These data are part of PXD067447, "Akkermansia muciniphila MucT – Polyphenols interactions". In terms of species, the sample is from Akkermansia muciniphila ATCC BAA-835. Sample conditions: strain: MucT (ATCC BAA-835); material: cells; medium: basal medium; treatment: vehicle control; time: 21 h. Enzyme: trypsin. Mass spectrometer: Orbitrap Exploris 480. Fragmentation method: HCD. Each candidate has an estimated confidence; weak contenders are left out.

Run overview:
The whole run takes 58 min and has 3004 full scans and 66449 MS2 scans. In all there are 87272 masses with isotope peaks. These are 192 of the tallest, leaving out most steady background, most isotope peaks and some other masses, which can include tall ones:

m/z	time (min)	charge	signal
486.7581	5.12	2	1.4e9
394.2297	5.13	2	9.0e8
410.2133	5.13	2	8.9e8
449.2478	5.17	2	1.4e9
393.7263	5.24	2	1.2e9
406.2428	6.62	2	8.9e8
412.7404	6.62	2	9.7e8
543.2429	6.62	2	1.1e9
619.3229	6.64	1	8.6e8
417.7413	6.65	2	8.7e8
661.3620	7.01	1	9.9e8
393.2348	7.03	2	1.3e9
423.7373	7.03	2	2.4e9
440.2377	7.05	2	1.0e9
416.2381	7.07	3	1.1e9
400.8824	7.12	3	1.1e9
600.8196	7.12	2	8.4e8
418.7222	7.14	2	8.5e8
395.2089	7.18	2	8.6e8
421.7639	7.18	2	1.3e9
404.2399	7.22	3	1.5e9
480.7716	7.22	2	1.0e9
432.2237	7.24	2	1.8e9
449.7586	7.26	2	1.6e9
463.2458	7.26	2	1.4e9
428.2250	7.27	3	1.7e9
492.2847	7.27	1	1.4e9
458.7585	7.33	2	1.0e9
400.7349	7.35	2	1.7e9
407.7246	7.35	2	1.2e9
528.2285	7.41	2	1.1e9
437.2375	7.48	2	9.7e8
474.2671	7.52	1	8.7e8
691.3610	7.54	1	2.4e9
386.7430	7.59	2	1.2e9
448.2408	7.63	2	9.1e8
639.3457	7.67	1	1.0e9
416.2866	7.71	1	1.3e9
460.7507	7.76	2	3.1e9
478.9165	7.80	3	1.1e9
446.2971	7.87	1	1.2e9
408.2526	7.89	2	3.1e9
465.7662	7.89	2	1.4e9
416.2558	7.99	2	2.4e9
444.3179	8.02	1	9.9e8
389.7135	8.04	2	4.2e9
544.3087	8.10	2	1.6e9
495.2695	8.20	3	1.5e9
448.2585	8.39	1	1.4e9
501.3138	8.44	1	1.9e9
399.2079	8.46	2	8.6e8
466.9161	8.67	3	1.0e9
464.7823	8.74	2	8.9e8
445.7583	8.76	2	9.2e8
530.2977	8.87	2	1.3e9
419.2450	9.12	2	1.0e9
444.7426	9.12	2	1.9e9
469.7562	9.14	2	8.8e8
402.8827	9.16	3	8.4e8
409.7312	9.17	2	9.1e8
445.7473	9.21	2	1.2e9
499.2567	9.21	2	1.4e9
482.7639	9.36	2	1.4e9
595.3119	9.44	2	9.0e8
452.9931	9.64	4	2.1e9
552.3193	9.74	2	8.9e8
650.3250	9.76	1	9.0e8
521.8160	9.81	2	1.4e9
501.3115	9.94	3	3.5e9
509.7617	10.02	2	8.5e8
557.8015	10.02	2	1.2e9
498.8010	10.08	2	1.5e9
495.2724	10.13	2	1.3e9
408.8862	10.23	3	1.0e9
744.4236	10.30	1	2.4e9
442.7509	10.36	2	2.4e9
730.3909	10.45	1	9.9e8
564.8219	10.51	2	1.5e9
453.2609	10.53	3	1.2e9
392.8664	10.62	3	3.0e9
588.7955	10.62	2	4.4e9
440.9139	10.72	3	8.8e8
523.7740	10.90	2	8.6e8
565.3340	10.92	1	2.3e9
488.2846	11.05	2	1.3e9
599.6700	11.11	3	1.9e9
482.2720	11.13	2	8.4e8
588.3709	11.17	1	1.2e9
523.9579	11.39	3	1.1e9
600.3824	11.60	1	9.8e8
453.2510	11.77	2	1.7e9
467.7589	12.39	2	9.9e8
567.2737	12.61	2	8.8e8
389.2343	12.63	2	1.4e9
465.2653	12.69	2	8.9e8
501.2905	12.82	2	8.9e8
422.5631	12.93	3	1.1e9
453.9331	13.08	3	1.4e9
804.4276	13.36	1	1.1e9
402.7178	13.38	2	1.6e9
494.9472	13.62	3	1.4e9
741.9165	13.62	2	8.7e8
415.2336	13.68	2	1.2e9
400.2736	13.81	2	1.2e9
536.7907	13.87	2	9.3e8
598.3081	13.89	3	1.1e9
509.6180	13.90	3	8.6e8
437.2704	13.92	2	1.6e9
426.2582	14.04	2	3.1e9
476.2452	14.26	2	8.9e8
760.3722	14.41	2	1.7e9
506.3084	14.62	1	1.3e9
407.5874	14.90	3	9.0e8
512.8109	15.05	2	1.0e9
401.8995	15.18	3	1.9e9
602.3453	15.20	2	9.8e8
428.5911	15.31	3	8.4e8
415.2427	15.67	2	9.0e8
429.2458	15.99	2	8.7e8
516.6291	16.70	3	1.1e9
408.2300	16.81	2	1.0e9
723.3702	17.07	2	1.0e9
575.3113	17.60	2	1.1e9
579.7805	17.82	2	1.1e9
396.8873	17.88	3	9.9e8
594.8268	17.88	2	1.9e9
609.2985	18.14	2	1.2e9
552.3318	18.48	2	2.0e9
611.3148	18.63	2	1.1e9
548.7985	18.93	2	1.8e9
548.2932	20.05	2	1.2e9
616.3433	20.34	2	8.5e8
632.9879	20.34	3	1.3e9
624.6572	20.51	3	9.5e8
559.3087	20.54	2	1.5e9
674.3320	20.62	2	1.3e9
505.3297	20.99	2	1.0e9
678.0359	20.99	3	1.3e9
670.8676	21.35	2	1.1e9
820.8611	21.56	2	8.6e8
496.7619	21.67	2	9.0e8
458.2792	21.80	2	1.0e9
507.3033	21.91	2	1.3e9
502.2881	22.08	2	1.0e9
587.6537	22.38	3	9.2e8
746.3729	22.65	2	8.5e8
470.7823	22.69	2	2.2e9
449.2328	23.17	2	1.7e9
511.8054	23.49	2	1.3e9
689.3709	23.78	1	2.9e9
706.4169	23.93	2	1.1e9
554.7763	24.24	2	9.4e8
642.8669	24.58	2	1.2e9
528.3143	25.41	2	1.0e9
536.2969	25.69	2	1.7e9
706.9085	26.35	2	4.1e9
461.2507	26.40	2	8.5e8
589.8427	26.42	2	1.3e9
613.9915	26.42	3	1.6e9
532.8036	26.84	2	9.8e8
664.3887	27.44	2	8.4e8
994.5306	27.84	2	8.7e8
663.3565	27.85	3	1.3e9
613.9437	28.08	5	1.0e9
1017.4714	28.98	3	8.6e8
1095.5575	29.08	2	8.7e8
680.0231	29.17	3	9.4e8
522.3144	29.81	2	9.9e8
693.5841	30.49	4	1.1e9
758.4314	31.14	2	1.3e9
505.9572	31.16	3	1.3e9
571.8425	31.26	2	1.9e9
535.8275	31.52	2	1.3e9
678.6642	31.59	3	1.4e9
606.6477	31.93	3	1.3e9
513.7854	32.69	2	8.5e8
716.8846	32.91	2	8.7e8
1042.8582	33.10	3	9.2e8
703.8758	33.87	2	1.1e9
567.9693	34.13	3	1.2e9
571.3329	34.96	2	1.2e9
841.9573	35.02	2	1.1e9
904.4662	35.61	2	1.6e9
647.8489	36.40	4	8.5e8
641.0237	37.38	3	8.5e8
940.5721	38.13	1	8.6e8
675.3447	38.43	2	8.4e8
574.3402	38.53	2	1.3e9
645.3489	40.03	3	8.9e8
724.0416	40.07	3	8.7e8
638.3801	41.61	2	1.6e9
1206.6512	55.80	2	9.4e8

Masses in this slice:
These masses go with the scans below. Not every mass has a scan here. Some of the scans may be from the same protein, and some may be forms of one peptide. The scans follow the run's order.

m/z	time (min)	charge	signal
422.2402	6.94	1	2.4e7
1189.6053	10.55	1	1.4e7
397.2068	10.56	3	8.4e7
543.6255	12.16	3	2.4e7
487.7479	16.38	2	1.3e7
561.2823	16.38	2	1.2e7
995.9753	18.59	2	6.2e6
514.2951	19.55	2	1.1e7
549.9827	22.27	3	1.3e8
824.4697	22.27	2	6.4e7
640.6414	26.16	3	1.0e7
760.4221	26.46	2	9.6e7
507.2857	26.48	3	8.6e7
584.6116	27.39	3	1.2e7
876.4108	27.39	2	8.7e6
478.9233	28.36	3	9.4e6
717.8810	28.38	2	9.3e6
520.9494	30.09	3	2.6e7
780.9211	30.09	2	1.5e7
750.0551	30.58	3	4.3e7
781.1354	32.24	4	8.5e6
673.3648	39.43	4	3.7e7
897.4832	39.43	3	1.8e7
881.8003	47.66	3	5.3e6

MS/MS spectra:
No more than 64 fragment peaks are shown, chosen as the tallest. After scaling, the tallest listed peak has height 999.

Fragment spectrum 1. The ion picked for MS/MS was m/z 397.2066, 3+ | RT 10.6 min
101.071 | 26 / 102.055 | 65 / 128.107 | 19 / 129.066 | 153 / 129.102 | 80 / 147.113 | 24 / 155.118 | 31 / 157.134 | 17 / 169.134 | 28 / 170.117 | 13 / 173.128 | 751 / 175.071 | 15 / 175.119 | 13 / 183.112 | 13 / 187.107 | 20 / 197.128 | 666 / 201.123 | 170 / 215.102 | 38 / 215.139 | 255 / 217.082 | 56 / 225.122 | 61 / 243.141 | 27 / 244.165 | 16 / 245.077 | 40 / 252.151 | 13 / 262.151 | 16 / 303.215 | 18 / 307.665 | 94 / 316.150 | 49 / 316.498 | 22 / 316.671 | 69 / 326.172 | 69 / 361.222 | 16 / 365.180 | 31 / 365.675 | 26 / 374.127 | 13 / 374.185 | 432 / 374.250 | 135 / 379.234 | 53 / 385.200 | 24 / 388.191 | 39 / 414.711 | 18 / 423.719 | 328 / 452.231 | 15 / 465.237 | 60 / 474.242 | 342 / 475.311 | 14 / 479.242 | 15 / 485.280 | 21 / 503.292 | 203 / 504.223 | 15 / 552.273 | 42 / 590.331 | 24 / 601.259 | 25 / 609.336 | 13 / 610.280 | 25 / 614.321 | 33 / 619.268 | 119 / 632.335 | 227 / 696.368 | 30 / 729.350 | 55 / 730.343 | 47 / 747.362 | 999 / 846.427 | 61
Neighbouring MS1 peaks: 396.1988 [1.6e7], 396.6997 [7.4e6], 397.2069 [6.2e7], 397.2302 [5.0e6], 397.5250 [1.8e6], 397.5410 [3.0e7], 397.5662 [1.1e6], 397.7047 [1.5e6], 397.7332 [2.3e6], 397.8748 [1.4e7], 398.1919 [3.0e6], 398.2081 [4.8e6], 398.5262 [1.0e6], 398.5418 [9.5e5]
ID: EITVDEEARK, confident, 99%
From: Transcription termination/antitermination protein NusA (nusA, B2UQQ4)
Annotation: a1 at 102.055, y1-H2O at 129.102, y1 at 147.113, int TV-CO at 173.128, int TV-H2O at 183.112, int VD-CO at 187.107, int TV at 201.123, int VD at 215.102, a2 at 215.139, int DE-CO at 217.082, b2-H2O at 225.122, int DE at 245.077, y4++ at 252.151, y2 at 303.215, y5-H2O++ at 307.665, int TVD at 316.150, y8+++ at 316.498, y5++ at 316.671, b3-H2O at 326.172, y6-H2O++ at 365.180, y6-NH3++ at 365.675, y6++ at 374.185, y3 at 374.250, y7-H2O++ at 414.711, y7++ at 423.719, y8-H2O++ at 465.237, y8++ at 474.242, y4-H2O at 485.280, y4 at 503.292, y5-H2O at 614.321, y5 at 632.335, y6-H2O at 729.350, y6 at 747.362, y7 at 846.427

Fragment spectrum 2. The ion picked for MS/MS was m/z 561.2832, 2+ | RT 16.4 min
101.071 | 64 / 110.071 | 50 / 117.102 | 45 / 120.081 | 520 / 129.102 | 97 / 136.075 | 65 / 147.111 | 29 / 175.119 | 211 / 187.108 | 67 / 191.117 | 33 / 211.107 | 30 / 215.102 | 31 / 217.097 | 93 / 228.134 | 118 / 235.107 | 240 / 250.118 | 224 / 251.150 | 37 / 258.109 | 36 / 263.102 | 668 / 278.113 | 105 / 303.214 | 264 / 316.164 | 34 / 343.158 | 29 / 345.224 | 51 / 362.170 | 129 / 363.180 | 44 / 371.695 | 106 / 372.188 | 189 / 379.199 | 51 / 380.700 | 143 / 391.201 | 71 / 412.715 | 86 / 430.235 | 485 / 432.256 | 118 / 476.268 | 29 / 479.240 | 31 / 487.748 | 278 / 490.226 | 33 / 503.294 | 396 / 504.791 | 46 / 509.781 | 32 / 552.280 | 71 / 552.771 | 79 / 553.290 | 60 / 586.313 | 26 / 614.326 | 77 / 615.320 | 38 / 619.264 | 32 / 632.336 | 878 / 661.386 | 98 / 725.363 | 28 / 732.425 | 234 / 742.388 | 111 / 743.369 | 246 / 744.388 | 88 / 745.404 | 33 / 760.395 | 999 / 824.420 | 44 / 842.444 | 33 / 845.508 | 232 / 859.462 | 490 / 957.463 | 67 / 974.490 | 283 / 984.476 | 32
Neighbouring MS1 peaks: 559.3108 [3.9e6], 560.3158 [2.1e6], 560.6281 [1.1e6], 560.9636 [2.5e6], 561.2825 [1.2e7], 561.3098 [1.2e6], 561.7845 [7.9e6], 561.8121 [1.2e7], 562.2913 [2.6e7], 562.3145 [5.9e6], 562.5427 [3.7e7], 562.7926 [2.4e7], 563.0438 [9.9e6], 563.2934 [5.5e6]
ID: FDVQEAEKR, confident, 99%
From: Transcription termination/antitermination protein NusA (nusA, B2UQQ4)
Annotation: Q immonium at 101.071, F immonium at 120.081, y1 at 175.119, int DV-CO at 187.108, int DV at 215.102, int VQ at 228.134, a2 at 235.107, int QE at 258.109, b2 at 263.102, y2 at 303.214, int DVQ at 343.158, b3 at 362.170, y6-H2O++ at 371.695, y6-NH3++ at 372.188, y6++ at 380.700, y7++ at 430.235, y3 at 432.256, y8++ at 487.748, b4 at 490.226, y4 at 503.294, prec-H2O++ at 552.280, prec-NH3++ at 552.771, y5-H2O at 614.326, y5 at 632.336, y6-H2O at 742.388, y6-NH3 at 743.369, y6 at 760.395, y7 at 859.462, y8-NH3 at 957.463, y8 at 974.490

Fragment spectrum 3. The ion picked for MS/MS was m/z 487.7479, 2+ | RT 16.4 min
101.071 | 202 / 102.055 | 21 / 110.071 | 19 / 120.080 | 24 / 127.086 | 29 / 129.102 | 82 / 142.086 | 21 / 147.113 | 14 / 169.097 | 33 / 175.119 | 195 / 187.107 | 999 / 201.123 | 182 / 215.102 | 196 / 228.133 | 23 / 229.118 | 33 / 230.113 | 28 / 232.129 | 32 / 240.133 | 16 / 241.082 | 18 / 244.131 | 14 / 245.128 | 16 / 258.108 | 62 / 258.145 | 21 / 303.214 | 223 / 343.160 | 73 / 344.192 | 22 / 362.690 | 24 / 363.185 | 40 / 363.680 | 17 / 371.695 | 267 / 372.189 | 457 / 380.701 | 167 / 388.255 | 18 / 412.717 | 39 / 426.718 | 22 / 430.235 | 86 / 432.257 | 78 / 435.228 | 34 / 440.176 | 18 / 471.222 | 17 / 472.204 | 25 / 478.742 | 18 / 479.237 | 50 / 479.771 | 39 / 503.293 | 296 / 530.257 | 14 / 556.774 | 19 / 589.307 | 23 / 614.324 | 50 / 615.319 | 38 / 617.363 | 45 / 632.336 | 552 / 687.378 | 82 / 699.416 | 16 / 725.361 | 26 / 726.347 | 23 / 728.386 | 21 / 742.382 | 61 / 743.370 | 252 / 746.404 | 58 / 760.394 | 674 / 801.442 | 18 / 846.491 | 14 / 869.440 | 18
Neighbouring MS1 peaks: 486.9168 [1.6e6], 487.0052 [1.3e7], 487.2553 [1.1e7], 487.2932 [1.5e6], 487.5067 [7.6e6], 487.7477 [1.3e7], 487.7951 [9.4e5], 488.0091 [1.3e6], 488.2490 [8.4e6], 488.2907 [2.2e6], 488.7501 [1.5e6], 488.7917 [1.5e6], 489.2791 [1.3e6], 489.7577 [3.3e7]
Against scan 2, the neutral mass is about 147.07 Da lighter. The two peak together, so the shorter may have broken off the longer in the ion source. The peaks in common include that scan's y1, y2, y3, y4, y5, y6, y6++ and y7++. Moved by the same mass: that scan's b3 to 215.102 (b2 here), b4 to 343.160 (b3 here).
ID: DVQEAEKR, confident, 99%
From: Transcription termination/antitermination protein NusA (nusA, B2UQQ4)
Annotation: Q immonium at 101.071, E immonium at 102.055, y1 at 175.119, a2 at 187.107, b2 at 215.102, int VQ at 228.133, int QE-CO at 230.113, int EK-H2O at 240.133, int QE at 258.108, int EK at 258.145, y2 at 303.214, b3 at 343.160, y6-H2O++ at 371.695, y6-NH3++ at 372.189, y6++ at 380.701, y7++ at 430.235, y3 at 432.257, b4 at 472.204, prec-H2O++ at 478.742, prec-NH3++ at 479.237, y4 at 503.293, y5-H2O at 614.324, y5 at 632.336, y6-H2O at 742.382, y6-NH3 at 743.370, y6 at 760.394

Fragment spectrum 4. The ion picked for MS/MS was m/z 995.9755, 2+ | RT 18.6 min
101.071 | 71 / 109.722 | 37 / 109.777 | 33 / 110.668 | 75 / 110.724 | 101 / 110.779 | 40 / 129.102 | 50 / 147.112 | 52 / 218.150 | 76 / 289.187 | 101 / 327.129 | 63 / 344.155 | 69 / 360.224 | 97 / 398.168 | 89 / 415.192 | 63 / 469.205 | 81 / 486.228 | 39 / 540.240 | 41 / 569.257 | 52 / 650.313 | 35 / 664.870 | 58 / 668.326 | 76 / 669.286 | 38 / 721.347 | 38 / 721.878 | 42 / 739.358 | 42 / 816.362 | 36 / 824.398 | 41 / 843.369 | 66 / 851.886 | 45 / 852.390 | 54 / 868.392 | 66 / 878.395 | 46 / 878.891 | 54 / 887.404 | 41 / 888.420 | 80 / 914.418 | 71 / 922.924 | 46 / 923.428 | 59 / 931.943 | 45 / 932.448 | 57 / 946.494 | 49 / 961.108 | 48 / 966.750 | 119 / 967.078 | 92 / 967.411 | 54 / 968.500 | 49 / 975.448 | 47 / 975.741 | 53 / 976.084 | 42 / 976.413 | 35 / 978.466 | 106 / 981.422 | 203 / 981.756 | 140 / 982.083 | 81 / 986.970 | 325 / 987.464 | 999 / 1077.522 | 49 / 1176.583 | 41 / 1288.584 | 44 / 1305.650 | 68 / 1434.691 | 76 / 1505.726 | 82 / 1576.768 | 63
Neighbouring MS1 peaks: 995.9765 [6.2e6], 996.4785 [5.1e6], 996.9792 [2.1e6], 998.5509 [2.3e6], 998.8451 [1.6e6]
ID: QSQAAAEEVMRQC[Propionamide]QAAAK, leaning, 70% / another sequence or form, doubtful, 30%
From: Transcription termination/antitermination protein NusA (nusA, B2UQQ4), if the peptide is right
Annotation: a1 at 101.071, y1-H2O at 129.102, y1 at 147.112, y2 at 218.150, y3 at 289.187, b3-NH3 at 327.129, b3 at 344.155, y4 at 360.224, b4-NH3 at 398.168, b4 at 415.192, b5-NH3 at 469.205, b5 at 486.228, b6-NH3 at 540.240, b7-NH3 at 669.286, b14++ at 816.362, y15++ at 824.398, b15-NH3++ at 843.369, b15++ at 851.886, b15++ iso1 at 852.390, b16-H2O++ at 878.395, b16-NH3++ at 878.891, b16++ at 887.404, y16++ at 888.420, b9 at 914.418, b17++ at 922.924, y17-NH3++ at 923.428, y17++ at 931.943, y17++ iso1 at 932.448, y8 at 946.494, prec-H2O++ at 986.970, prec-NH3++ at 987.464, y9 at 1077.522, y10 at 1176.583, y11 at 1305.650, y12 at 1434.691, y13 at 1505.726, y14 at 1576.768

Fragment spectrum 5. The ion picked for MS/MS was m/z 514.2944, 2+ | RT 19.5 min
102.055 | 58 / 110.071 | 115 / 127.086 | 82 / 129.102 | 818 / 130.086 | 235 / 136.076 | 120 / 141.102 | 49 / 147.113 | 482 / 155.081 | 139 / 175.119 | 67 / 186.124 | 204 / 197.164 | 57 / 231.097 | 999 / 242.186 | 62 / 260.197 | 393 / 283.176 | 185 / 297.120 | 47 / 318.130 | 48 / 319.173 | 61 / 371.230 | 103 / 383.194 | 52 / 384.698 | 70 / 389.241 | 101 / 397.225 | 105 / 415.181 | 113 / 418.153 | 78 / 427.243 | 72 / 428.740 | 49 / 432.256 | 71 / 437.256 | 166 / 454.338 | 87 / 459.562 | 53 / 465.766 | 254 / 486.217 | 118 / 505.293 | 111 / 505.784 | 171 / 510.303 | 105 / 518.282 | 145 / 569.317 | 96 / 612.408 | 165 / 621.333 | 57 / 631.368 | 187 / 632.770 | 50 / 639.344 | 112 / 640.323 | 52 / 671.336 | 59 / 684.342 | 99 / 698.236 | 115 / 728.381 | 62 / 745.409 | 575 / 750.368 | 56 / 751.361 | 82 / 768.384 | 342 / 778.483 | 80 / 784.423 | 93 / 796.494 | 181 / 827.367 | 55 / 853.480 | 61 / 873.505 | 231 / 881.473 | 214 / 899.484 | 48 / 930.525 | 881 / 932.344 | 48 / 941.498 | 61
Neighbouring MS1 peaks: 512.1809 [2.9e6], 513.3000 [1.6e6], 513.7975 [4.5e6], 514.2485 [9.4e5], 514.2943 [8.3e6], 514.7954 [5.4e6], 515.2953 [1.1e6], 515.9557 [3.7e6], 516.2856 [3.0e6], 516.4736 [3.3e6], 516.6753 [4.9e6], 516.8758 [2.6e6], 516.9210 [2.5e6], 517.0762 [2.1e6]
ID: KGPCRIPEK, tentative, 40% / NPRSIAELK, doubtful, 5% / another sequence or form, tentative, 55%
More than one sequence is compatible with the scan.
From: Uncharacterized protein (CXT95_01245, A0AAX0WP04), if the peptide is right
Annotation, taking the likeliest candidate: E immonium at 102.055, y1-H2O at 129.102, y1-NH3 at 130.086, y1 at 147.113, b2 at 186.124, b3 at 283.176, prec-H2O++ at 505.293, prec-NH3++ at 505.784, y6-NH3 at 728.381, y6 at 745.409, a8 at 853.480, b8 at 881.473, y8 at 899.484

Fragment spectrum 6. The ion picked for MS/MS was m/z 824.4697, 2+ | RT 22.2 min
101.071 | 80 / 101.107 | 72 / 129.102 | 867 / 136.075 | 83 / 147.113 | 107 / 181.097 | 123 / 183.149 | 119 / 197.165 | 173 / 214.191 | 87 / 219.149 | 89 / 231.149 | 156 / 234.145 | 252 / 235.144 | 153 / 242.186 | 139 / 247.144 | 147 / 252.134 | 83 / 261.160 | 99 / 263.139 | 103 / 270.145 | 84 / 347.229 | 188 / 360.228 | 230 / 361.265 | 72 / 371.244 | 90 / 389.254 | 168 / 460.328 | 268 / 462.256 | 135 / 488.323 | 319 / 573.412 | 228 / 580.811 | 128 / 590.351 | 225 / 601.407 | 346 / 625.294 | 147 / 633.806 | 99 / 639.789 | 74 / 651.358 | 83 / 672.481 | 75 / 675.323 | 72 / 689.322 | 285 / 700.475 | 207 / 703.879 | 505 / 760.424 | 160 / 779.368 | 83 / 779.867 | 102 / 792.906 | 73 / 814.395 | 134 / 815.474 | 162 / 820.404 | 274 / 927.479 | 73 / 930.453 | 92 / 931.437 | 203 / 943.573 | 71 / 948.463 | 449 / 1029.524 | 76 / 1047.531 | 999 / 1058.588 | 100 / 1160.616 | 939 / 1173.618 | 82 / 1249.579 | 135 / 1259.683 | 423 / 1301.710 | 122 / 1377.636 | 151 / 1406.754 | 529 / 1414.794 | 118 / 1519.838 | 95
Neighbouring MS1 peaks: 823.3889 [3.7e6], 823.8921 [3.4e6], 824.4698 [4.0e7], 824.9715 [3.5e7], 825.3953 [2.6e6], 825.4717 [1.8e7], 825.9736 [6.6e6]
ID: KIFVIVQDDKDLSK, confident, 99%
From: Transcription termination/antitermination protein NusA (nusA, B2UQQ4)
Annotation: Q immonium at 101.071, a1 at 101.107, y1-H2O at 129.102, y1 at 147.113, a2 at 214.191, int FV-CO at 219.149, y2 at 234.145, b2 at 242.186, int FV at 247.144, int IF at 261.160, y3 at 347.229, int IFV at 360.228, b3-H2O at 371.244, b3 at 389.254, a4 at 460.328, y4 at 462.256, b4 at 488.323, a5 at 573.412, y10++ at 580.811, y5 at 590.351, b5 at 601.407, b11++ at 651.358, a6 at 672.481, b6 at 700.475, y12++ at 703.879, y13++ at 760.424, y7 at 820.404, y8-H2O at 930.453, y8-NH3 at 931.437, y8 at 948.463, y9-H2O at 1029.524, y9 at 1047.531, b9 at 1058.588, y10 at 1160.616, y11 at 1259.683, b11 at 1301.710, y12 at 1406.754, b12 at 1414.794, y13 at 1519.838

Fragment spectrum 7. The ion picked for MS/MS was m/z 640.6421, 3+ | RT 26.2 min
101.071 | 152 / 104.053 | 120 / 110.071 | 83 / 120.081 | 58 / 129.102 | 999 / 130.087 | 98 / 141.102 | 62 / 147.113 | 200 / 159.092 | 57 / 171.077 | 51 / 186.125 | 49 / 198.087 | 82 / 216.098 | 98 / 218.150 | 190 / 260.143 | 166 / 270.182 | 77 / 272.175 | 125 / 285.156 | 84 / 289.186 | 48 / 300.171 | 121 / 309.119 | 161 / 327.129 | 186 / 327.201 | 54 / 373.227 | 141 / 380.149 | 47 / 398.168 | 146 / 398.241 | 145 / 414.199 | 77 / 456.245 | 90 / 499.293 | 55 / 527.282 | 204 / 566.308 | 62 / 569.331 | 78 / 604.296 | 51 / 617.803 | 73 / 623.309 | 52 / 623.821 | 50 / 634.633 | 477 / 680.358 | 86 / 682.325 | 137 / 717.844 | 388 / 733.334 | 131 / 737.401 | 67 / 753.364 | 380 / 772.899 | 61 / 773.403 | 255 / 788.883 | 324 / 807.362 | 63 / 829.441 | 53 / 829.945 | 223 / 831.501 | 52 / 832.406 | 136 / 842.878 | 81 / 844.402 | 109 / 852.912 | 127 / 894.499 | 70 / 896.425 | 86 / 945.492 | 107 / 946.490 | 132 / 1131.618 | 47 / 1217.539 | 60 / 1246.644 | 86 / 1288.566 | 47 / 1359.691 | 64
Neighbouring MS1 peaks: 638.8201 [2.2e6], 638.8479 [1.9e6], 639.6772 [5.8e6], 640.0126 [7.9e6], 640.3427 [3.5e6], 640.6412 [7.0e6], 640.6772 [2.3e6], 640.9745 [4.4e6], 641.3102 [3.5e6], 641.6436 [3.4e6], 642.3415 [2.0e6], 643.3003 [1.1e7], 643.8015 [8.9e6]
ID: QSQAAAEEVMRQCQAAAK, confident, 99%
From: Transcription termination/antitermination protein NusA (nusA, B2UQQ4)
Annotation: a1 at 101.071, M immonium at 104.053, y1-H2O at 129.102, y1-NH3 at 130.087, y1 at 147.113, b2-H2O at 198.087, b2 at 216.098, y2 at 218.150, y3 at 289.186, b3-NH3 at 327.129, b4-NH3 at 398.168, y11++ at 617.803, prec-H2O+++ at 634.633, y12++ at 682.325, y13++ at 717.844, y14++ at 753.364, y15++ at 788.883, b15-H2O++ at 807.362, b16-H2O++ at 842.878, y16-NH3++ at 844.402, y16++ at 852.912, y17++ at 896.425
Likely co-fragmented peptide: MKIWLDGKLVEQEEAK [z=3] - b2 at 260.143, b3 at 373.227, y5 at 604.296, y6 at 733.334, y7 at 832.406, y8 at 945.492

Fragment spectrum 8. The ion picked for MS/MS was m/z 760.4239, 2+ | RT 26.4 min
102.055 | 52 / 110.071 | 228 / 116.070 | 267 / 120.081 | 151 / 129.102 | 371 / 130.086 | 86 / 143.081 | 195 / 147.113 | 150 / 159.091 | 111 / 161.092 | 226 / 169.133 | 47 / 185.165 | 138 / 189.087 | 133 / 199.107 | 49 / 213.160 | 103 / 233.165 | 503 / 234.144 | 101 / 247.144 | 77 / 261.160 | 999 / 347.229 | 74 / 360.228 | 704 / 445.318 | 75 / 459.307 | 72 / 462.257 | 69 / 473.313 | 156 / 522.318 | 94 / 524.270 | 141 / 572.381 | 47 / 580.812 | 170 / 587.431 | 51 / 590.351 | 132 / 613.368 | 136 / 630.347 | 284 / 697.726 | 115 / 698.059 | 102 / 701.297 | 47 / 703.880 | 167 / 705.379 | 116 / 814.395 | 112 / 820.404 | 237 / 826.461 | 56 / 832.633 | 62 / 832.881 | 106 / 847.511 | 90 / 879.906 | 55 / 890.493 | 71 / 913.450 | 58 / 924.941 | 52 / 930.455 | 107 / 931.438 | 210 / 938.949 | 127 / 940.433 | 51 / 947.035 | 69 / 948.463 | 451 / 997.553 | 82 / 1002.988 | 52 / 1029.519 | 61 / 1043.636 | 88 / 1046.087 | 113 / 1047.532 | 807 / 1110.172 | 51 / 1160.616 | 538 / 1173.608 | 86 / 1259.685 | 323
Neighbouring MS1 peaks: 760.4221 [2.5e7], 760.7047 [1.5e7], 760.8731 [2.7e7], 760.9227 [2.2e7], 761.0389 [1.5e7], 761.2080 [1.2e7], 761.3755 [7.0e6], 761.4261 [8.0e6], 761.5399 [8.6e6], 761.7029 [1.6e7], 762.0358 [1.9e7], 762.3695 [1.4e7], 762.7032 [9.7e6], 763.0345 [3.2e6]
Against scan 6, the neutral mass is about 128.09 Da lighter. Recurring here: that scan's y5, y7, y8, y9, y10, y10++, y11 and y12++. Moved by the same mass: scan 6's b3 to 261.160 (b2 here), b4 to 360.228 (b3 here), b5 to 473.313 (b4 here), b6 to 572.381 (b5 here), b11 to 1173.608 (b10 here).
ID: IFVIVQDDKDLSK, confident, 99%
From: Transcription termination/antitermination protein NusA (nusA, B2UQQ4)
Annotation: F immonium at 120.081, y1-H2O at 129.102, y1-NH3 at 130.086, y1 at 147.113, int VI-CO at 185.165, int VI at 213.160, a2 at 233.165, y2 at 234.144, int FV at 247.144, b2 at 261.160, y3 at 347.229, b3 at 360.228, a4 at 445.318, y4 at 462.257, b4 at 473.313, y9++ at 524.270, b5 at 572.381, y10++ at 580.812, y5 at 590.351, y11++ at 630.347, y12++ at 703.880, y6 at 705.379, y7 at 820.404, y8-H2O at 930.455, y8-NH3 at 931.438, y8 at 948.463, y9-H2O at 1029.519, y9 at 1047.532, y10 at 1160.616, b10 at 1173.608, y11 at 1259.685

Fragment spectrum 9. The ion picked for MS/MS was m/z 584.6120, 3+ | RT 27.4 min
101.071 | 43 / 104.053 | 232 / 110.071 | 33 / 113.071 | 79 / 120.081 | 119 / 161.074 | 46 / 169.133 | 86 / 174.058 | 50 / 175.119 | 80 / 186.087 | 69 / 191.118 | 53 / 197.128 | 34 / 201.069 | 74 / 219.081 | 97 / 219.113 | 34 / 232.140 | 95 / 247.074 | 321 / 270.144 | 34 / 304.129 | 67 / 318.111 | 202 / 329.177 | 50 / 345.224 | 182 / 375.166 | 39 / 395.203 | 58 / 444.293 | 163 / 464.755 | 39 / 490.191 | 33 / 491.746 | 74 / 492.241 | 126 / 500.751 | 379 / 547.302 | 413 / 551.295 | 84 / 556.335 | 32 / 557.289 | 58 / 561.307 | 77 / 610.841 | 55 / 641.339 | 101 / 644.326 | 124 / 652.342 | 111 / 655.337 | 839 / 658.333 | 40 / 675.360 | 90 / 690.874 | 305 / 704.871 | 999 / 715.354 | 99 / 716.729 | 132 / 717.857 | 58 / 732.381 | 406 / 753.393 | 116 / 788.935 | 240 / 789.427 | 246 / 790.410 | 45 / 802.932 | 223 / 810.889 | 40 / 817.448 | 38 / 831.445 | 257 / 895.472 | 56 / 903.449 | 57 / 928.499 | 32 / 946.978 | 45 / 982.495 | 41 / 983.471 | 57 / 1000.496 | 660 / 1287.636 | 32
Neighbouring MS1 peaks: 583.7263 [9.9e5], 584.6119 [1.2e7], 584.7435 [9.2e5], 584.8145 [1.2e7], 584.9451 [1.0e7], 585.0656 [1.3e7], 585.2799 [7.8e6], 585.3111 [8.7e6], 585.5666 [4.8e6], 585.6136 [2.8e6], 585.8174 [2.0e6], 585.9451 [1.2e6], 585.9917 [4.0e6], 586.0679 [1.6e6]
ID: MDAFSSIPNHTGFTAR, confident, 99%
From: Cupin 2 conserved barrel domain protein (Amuc_1030, B2UQX1)
Annotation: M immonium at 104.053, H immonium at 110.071, F immonium at 120.081, y1 at 175.119, a2 at 219.081, b2 at 247.074, b3 at 318.111, y7++ at 395.203, y9-H2O++ at 491.746, y9-NH3++ at 492.241, y9++ at 500.751, y5 at 551.295, y10++ at 557.289, y12++ at 644.326, y6 at 652.342, y13++ at 717.857, y15++ at 810.889, y8 at 903.449, y9-H2O at 982.495, y9-NH3 at 983.471, y9 at 1000.496, y12 at 1287.636
Likely co-fragmented peptide: GMPVRDTGRPIEVPVGQCVLGR [z=4] - y2 at 232.140, y3 at 345.224, y4 at 444.293, y5 at 547.302, y6 at 675.360, y7 at 732.381, y8 at 831.445, y9 at 928.499

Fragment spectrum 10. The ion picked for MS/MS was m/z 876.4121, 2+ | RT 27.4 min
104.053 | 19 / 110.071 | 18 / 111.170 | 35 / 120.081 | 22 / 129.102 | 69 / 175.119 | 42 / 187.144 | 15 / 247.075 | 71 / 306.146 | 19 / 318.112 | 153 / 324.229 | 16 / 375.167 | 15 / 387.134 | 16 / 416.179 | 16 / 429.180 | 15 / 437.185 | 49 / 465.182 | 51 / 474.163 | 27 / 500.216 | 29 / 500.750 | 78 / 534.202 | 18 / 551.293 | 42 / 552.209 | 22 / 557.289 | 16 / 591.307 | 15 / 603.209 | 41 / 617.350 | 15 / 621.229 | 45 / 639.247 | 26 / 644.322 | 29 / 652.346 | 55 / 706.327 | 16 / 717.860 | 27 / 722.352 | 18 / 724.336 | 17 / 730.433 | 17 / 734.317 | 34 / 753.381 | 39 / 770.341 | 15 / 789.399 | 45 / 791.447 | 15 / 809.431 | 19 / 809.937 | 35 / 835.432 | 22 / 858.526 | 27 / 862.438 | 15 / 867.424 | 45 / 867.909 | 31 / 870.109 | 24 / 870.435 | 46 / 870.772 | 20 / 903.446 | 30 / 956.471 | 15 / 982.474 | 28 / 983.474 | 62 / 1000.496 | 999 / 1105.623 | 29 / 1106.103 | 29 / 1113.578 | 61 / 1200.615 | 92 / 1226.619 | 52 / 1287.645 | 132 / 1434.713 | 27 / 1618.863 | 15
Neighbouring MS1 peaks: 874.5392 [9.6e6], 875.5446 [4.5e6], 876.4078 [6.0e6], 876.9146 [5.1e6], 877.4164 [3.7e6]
The same neutral mass as scan 9, at another charge and at about the same time. Recurring here: that scan's y6, y8, y9, y9++, y10++, y12, y12++ and y13++.
ID: MDAFSSIPNHTGFTAR, confident, 99%
From: Cupin 2 conserved barrel domain protein (Amuc_1030, B2UQX1)
Annotation: M immonium at 104.053, H immonium at 110.071, F immonium at 120.081, y1 at 175.119, b2 at 247.075, int AFS at 306.146, b3 at 318.112, a4 at 437.185, b4 at 465.182, y9++ at 500.750, b5-H2O at 534.202, y5 at 551.293, b5 at 552.209, y10++ at 557.289, b6-H2O at 621.229, b6 at 639.247, y12++ at 644.322, y6 at 652.346, y13++ at 717.860, b7-H2O at 734.317, y14++ at 753.381, y7 at 789.399, prec-NH3++ at 867.909, y8 at 903.446, y9-H2O at 982.474, y9-NH3 at 983.474, y9 at 1000.496, y10 at 1113.578, y11 at 1200.615, y12 at 1287.645, y13 at 1434.713

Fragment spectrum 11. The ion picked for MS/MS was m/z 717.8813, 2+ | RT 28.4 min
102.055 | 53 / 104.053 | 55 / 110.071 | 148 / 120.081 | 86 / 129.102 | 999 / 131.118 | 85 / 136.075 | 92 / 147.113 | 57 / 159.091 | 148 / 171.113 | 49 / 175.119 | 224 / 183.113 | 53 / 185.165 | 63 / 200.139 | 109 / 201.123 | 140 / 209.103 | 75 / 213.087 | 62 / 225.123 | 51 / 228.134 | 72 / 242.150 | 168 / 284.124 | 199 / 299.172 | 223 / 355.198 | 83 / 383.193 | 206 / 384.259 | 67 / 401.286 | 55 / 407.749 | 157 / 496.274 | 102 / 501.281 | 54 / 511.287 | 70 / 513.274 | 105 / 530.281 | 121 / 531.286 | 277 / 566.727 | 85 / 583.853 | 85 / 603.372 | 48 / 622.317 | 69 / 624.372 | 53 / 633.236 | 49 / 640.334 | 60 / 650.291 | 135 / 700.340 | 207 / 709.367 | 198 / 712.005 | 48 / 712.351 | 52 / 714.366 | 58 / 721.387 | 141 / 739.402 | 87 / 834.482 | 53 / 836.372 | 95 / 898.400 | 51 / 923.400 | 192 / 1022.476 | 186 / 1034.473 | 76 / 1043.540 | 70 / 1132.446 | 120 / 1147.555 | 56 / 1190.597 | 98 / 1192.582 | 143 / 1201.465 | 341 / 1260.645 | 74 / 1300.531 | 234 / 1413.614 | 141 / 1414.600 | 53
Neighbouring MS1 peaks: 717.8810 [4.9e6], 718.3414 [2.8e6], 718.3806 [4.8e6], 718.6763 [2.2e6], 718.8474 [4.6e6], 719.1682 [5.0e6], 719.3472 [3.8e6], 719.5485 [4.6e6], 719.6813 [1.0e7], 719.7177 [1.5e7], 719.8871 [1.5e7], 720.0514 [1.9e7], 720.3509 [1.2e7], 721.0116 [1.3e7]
ID: NLFMDRQEILR, confident, 99%
From: Cupin 2 conserved barrel domain protein (Amuc_1030, B2UQX1)
Annotation: E immonium at 102.055, M immonium at 104.053, F immonium at 120.081, y1 at 175.119, a2 at 200.139, b2 at 228.134, y3-NH3 at 384.259, y3 at 401.286, y6++ at 407.749, b10-NH3++ at 622.317, prec-NH3++ at 709.367, b8 at 1034.473, y8-NH3 at 1043.540, b9 at 1147.555, y9-NH3 at 1190.597, b10 at 1260.645
Likely co-fragmented peptide: LQGIVSWGSGCAQK [z=2] - y1 at 147.113, b2 at 242.150, b3 at 299.172, y7 at 650.291, y8 at 836.372, y9 at 923.400, y10 at 1022.476, y12 at 1192.582

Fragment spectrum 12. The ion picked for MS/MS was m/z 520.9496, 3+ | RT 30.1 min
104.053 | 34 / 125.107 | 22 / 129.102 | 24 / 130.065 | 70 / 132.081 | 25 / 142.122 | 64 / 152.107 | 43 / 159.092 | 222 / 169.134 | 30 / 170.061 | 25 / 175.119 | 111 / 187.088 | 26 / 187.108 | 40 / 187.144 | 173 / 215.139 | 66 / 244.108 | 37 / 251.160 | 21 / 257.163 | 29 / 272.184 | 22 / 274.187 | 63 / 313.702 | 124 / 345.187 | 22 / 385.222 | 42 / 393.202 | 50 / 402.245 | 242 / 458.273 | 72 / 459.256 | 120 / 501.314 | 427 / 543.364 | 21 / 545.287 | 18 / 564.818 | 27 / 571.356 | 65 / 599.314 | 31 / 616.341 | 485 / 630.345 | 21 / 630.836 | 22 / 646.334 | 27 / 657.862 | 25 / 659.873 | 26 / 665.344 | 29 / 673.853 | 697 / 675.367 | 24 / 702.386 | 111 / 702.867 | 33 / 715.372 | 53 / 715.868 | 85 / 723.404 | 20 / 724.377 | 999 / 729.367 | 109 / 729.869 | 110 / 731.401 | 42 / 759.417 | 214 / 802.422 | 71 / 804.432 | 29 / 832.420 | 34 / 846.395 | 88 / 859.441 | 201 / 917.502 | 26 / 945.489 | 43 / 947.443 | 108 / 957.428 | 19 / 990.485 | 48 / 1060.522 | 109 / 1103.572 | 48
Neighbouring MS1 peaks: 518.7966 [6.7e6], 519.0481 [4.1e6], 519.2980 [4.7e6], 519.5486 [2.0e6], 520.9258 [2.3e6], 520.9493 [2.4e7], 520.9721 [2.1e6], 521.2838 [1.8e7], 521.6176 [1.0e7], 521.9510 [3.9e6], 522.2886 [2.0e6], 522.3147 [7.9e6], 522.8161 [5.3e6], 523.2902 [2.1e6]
ID: LTSRLMGWDVQVR, confident, 99%
From: Transcription termination/antitermination protein NusA (nusA, B2UQQ4)
Annotation: M immonium at 104.053, W immonium at 159.092, y1 at 175.119, a2 at 187.144, b2 at 215.139, int GW at 244.108, y4++ at 251.160, y2-NH3 at 257.163, y2 at 274.187, int TSR at 345.187, y3-NH3 at 385.222, y6-NH3++ at 393.202, y3 at 402.245, b4 at 458.273, y4 at 501.314, a5 at 543.364, b5 at 571.356, y5-NH3 at 599.314, y5 at 616.341, y11-NH3++ at 665.344, y11++ at 673.853, y12-H2O++ at 715.372, y12-NH3++ at 715.868, y12++ at 724.377, b7 at 759.417, y6 at 802.422, y7 at 859.441, a8 at 917.502, b8 at 945.489, y8 at 990.485, b9 at 1060.522, y9 at 1103.572

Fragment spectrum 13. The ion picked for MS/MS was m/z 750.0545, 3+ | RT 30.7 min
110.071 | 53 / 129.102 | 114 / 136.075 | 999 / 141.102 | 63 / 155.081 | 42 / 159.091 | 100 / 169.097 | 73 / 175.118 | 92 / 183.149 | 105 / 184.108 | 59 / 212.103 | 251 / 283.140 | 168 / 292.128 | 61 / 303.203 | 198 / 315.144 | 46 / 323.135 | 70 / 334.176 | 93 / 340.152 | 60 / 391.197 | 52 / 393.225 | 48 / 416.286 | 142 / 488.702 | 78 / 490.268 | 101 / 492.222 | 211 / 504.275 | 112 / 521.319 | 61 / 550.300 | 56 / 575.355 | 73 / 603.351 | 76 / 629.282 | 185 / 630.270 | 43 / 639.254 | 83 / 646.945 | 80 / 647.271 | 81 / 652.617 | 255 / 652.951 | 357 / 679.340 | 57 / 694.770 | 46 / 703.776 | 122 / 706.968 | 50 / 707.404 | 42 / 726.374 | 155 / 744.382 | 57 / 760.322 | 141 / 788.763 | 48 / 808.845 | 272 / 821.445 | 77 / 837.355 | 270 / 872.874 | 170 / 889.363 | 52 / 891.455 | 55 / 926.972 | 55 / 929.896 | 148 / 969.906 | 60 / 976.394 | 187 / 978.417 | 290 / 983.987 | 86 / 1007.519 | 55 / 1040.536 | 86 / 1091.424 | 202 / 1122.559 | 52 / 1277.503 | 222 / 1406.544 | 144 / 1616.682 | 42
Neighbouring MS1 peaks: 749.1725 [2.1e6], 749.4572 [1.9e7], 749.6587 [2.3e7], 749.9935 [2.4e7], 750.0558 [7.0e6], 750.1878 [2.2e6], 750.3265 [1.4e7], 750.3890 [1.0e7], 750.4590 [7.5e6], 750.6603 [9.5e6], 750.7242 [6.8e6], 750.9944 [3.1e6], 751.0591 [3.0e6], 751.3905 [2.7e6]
ID: unidentified
Some peaks fit a peptide that may have been co-isolated: GAYPNAGPIEWDSEMHGMER [z=3] - y1 at 175.118, b3 at 292.128, y4 at 492.222, y5 at 629.282, y6 at 760.322, y7 at 889.363, y8 at 976.394, y9 at 1091.424, y10 at 1277.503, y11 at 1406.544, y13 at 1616.682

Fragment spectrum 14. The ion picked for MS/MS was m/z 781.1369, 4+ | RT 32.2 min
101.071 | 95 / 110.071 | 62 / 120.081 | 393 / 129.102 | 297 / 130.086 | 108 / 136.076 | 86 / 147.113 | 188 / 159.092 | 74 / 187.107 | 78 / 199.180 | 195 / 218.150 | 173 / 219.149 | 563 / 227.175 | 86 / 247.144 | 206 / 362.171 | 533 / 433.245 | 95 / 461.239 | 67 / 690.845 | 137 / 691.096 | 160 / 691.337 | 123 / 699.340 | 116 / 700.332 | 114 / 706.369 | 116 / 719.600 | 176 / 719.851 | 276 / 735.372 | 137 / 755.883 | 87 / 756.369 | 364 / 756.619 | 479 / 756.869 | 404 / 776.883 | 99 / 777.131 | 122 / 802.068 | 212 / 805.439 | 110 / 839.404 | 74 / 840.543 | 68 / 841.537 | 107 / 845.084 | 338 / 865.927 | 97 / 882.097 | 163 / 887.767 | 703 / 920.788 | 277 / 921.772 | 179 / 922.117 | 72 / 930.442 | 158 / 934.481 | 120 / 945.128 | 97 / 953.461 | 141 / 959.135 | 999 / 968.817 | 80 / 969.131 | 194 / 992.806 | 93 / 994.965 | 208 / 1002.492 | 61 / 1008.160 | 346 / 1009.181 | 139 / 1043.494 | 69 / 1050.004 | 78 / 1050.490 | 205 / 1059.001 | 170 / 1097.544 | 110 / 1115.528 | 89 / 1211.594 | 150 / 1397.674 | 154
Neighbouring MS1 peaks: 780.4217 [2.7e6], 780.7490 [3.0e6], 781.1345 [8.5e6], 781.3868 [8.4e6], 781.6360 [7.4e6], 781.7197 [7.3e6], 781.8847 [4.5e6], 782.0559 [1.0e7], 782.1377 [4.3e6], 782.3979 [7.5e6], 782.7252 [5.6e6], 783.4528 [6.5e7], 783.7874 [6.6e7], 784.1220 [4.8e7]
ID: VFDVQEAEKRQSQAAAEEVMRQCQAAAK, fairly confident, 90%
From: Transcription termination/antitermination protein NusA (nusA, B2UQQ4)
Annotation: Q immonium at 101.071, F immonium at 120.081, y1-H2O at 129.102, y1-NH3 at 130.086, y1 at 147.113, y2 at 218.150, a2 at 219.149, b2 at 247.144, b3 at 362.171, a4 at 433.245, b4 at 461.239, y25++++ at 690.845, y25++++ iso1 at 691.096, b6-H2O at 700.332, y26++++ at 719.600, y26++++ iso1 at 719.851, y20+++ at 735.372, y27++++ at 756.369, y27++++ iso1 at 756.619, y27++++ iso2 at 756.869, prec-NH3++++ at 776.883, prec-NH3++++ iso1 at 777.131, y22+++ at 802.068, y23+++ at 845.084, y24+++ at 887.767, y25+++ at 920.788, y26+++ at 959.135, y27+++ at 1008.160, b19-NH3++ at 1050.004, b20-NH3++ at 1115.528

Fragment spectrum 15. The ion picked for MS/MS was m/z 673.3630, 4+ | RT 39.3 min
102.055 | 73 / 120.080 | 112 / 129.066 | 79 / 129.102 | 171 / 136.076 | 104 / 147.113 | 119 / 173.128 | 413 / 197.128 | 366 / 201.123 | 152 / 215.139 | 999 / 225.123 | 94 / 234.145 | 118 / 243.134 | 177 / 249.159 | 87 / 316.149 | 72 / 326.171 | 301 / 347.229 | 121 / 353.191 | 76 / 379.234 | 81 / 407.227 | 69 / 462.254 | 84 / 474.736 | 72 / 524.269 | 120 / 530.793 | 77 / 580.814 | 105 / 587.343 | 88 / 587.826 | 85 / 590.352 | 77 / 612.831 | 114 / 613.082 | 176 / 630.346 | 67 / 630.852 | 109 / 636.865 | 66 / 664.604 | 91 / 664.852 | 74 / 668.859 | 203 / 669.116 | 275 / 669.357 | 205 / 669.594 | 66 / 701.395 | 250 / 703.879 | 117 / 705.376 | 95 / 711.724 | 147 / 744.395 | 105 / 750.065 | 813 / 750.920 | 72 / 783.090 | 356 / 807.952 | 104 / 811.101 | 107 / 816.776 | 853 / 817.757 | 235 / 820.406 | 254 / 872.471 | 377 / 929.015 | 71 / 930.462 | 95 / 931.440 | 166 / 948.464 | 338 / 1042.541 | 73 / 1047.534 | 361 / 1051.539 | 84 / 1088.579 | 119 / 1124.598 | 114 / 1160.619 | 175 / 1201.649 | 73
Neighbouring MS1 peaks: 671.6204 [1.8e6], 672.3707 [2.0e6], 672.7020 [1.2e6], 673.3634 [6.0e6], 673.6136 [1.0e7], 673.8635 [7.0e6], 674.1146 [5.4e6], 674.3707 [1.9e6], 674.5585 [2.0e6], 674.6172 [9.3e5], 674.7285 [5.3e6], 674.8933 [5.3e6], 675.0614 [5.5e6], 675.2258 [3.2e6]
Compared with scan 6, this peptide measures about 1042.50 Da heavier. Recurring here: scan 6's y4, y5, y7, y8, y9, y10, y10++ and y12++.
ID: EITVDEEARKIFVIVQDDKDLSK, confident, 99%
From: Transcription termination/antitermination protein NusA (nusA, B2UQQ4)
Annotation: a1 at 102.055, F immonium at 120.080, y1-H2O at 129.102, y1 at 147.113, int TV-CO at 173.128, int TV at 201.123, a2 at 215.139, b2-H2O at 225.123, y2 at 234.145, b2 at 243.134, int TVD at 316.149, b3-H2O at 326.171, y3 at 347.229, y6++ at 353.191, y4 at 462.254, y8++ at 474.736, y9++ at 524.269, y10++ at 580.814, y5 at 590.352, y21++++ at 612.831, y21++++ iso1 at 613.082, y11++ at 630.346, prec-H2O++++ at 668.859, prec-H2O++++ iso1 at 669.116, y12++ at 703.879, y6 at 705.376, y18+++ at 711.724, y19+++ at 750.065, y20+++ at 783.090, y21+++ at 816.776, y7 at 820.406, y8-H2O at 930.462, y8-NH3 at 931.440, y8 at 948.464, b18-NH3++ at 1042.541, y9 at 1047.534, y19++ at 1124.598, y10 at 1160.619

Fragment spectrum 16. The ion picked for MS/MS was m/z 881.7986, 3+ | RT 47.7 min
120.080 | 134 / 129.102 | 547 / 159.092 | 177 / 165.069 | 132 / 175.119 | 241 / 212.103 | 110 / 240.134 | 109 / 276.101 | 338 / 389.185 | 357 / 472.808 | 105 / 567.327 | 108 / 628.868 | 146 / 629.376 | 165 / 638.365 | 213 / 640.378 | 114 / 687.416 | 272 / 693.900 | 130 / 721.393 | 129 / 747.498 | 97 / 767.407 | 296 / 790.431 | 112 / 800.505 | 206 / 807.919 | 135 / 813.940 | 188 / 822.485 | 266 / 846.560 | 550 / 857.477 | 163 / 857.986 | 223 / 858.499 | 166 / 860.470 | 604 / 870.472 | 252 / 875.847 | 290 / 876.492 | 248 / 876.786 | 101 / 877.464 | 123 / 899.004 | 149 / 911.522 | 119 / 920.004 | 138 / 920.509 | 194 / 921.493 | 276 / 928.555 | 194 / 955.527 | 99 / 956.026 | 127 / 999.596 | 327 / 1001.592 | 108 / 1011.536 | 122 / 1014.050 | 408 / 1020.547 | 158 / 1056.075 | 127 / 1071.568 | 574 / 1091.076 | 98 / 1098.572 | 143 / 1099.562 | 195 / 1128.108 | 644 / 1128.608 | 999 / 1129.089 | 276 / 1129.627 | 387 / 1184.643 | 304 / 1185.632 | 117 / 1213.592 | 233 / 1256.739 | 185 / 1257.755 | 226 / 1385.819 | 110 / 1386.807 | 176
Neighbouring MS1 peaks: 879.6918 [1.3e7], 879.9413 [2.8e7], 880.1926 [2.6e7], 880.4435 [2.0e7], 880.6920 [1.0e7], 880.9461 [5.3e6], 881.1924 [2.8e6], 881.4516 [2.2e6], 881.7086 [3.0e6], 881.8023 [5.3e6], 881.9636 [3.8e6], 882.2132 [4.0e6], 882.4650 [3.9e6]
ID: M[Oxidation]QIIDGKQVASQVLEEVERDIAR, fairly confident, 90%
From: Bifunctional protein FolD (folD, B2UM17)
Annotation: y1 at 175.119, b2-CH4SO at 212.103, b2 at 276.101, b3 at 389.185, y14++ at 807.919, prec-CH4SO+++ at 860.470, y16++ at 921.493, b9-H2O at 1011.536, y18++ at 1014.050, y19++ at 1071.568, y9-H2O at 1098.572, y20++ at 1128.108, y20++ iso1 at 1128.608, y21++ at 1184.643

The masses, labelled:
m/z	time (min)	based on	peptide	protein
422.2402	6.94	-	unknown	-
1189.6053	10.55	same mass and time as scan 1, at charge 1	EITVDEEARK	nusA
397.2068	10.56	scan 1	EITVDEEARK	nusA
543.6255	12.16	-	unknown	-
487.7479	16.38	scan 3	DVQEAEKR	nusA
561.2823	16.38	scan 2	FDVQEAEKR	nusA
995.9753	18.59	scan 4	QSQAAAEEVMRQC[Propionamide]QAAAK (uncertain)	nusA, if the peptide is right
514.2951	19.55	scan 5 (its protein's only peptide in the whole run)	KGPCRIPEK (only a guess)	Uncharacterized protein (A0AAX0WP04), if the peptide is right (rests on one peptide)
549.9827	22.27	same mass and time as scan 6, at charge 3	KIFVIVQDDKDLSK	nusA
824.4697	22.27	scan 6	KIFVIVQDDKDLSK	nusA
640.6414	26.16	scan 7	QSQAAAEEVMRQCQAAAK	nusA
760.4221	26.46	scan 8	IFVIVQDDKDLSK	nusA
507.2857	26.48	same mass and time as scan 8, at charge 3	IFVIVQDDKDLSK	nusA
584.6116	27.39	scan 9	MDAFSSIPNHTGFTAR	Cupin 2 conserved barrel domain protein (B2UQX1)
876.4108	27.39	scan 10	MDAFSSIPNHTGFTAR	Cupin 2 conserved barrel domain protein (B2UQX1)
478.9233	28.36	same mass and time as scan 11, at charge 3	NLFMDRQEILR	Cupin 2 conserved barrel domain protein (B2UQX1)
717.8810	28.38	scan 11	NLFMDRQEILR	Cupin 2 conserved barrel domain protein (B2UQX1)
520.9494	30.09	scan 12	LTSRLMGWDVQVR	nusA
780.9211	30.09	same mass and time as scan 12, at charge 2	LTSRLMGWDVQVR	nusA
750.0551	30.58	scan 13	unknown	-
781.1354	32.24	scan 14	VFDVQEAEKRQSQAAAEEVMRQCQAAAK	nusA
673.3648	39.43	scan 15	EITVDEEARKIFVIVQDDKDLSK	nusA
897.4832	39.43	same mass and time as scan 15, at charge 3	EITVDEEARKIFVIVQDDKDLSK	nusA
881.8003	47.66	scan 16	M[Oxidation]QIIDGKQVASQVLEEVERDIAR	folD

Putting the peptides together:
- Scans 1, 2, 3, 6, 7, 8, 12, 14 and 15: 9 peptides of Transcription termination/antitermination protein NusA (nusA, B2UQQ4). These scans cover residues 299-321 and 332-372 of its 431 residues. Scan 4 may belong here too.
- Scans 9, 10 and 11: 2 peptides of Cupin 2 conserved barrel domain protein (Amuc_1030, B2UQX1). These scans cover residues 1-27 of its 112 residues.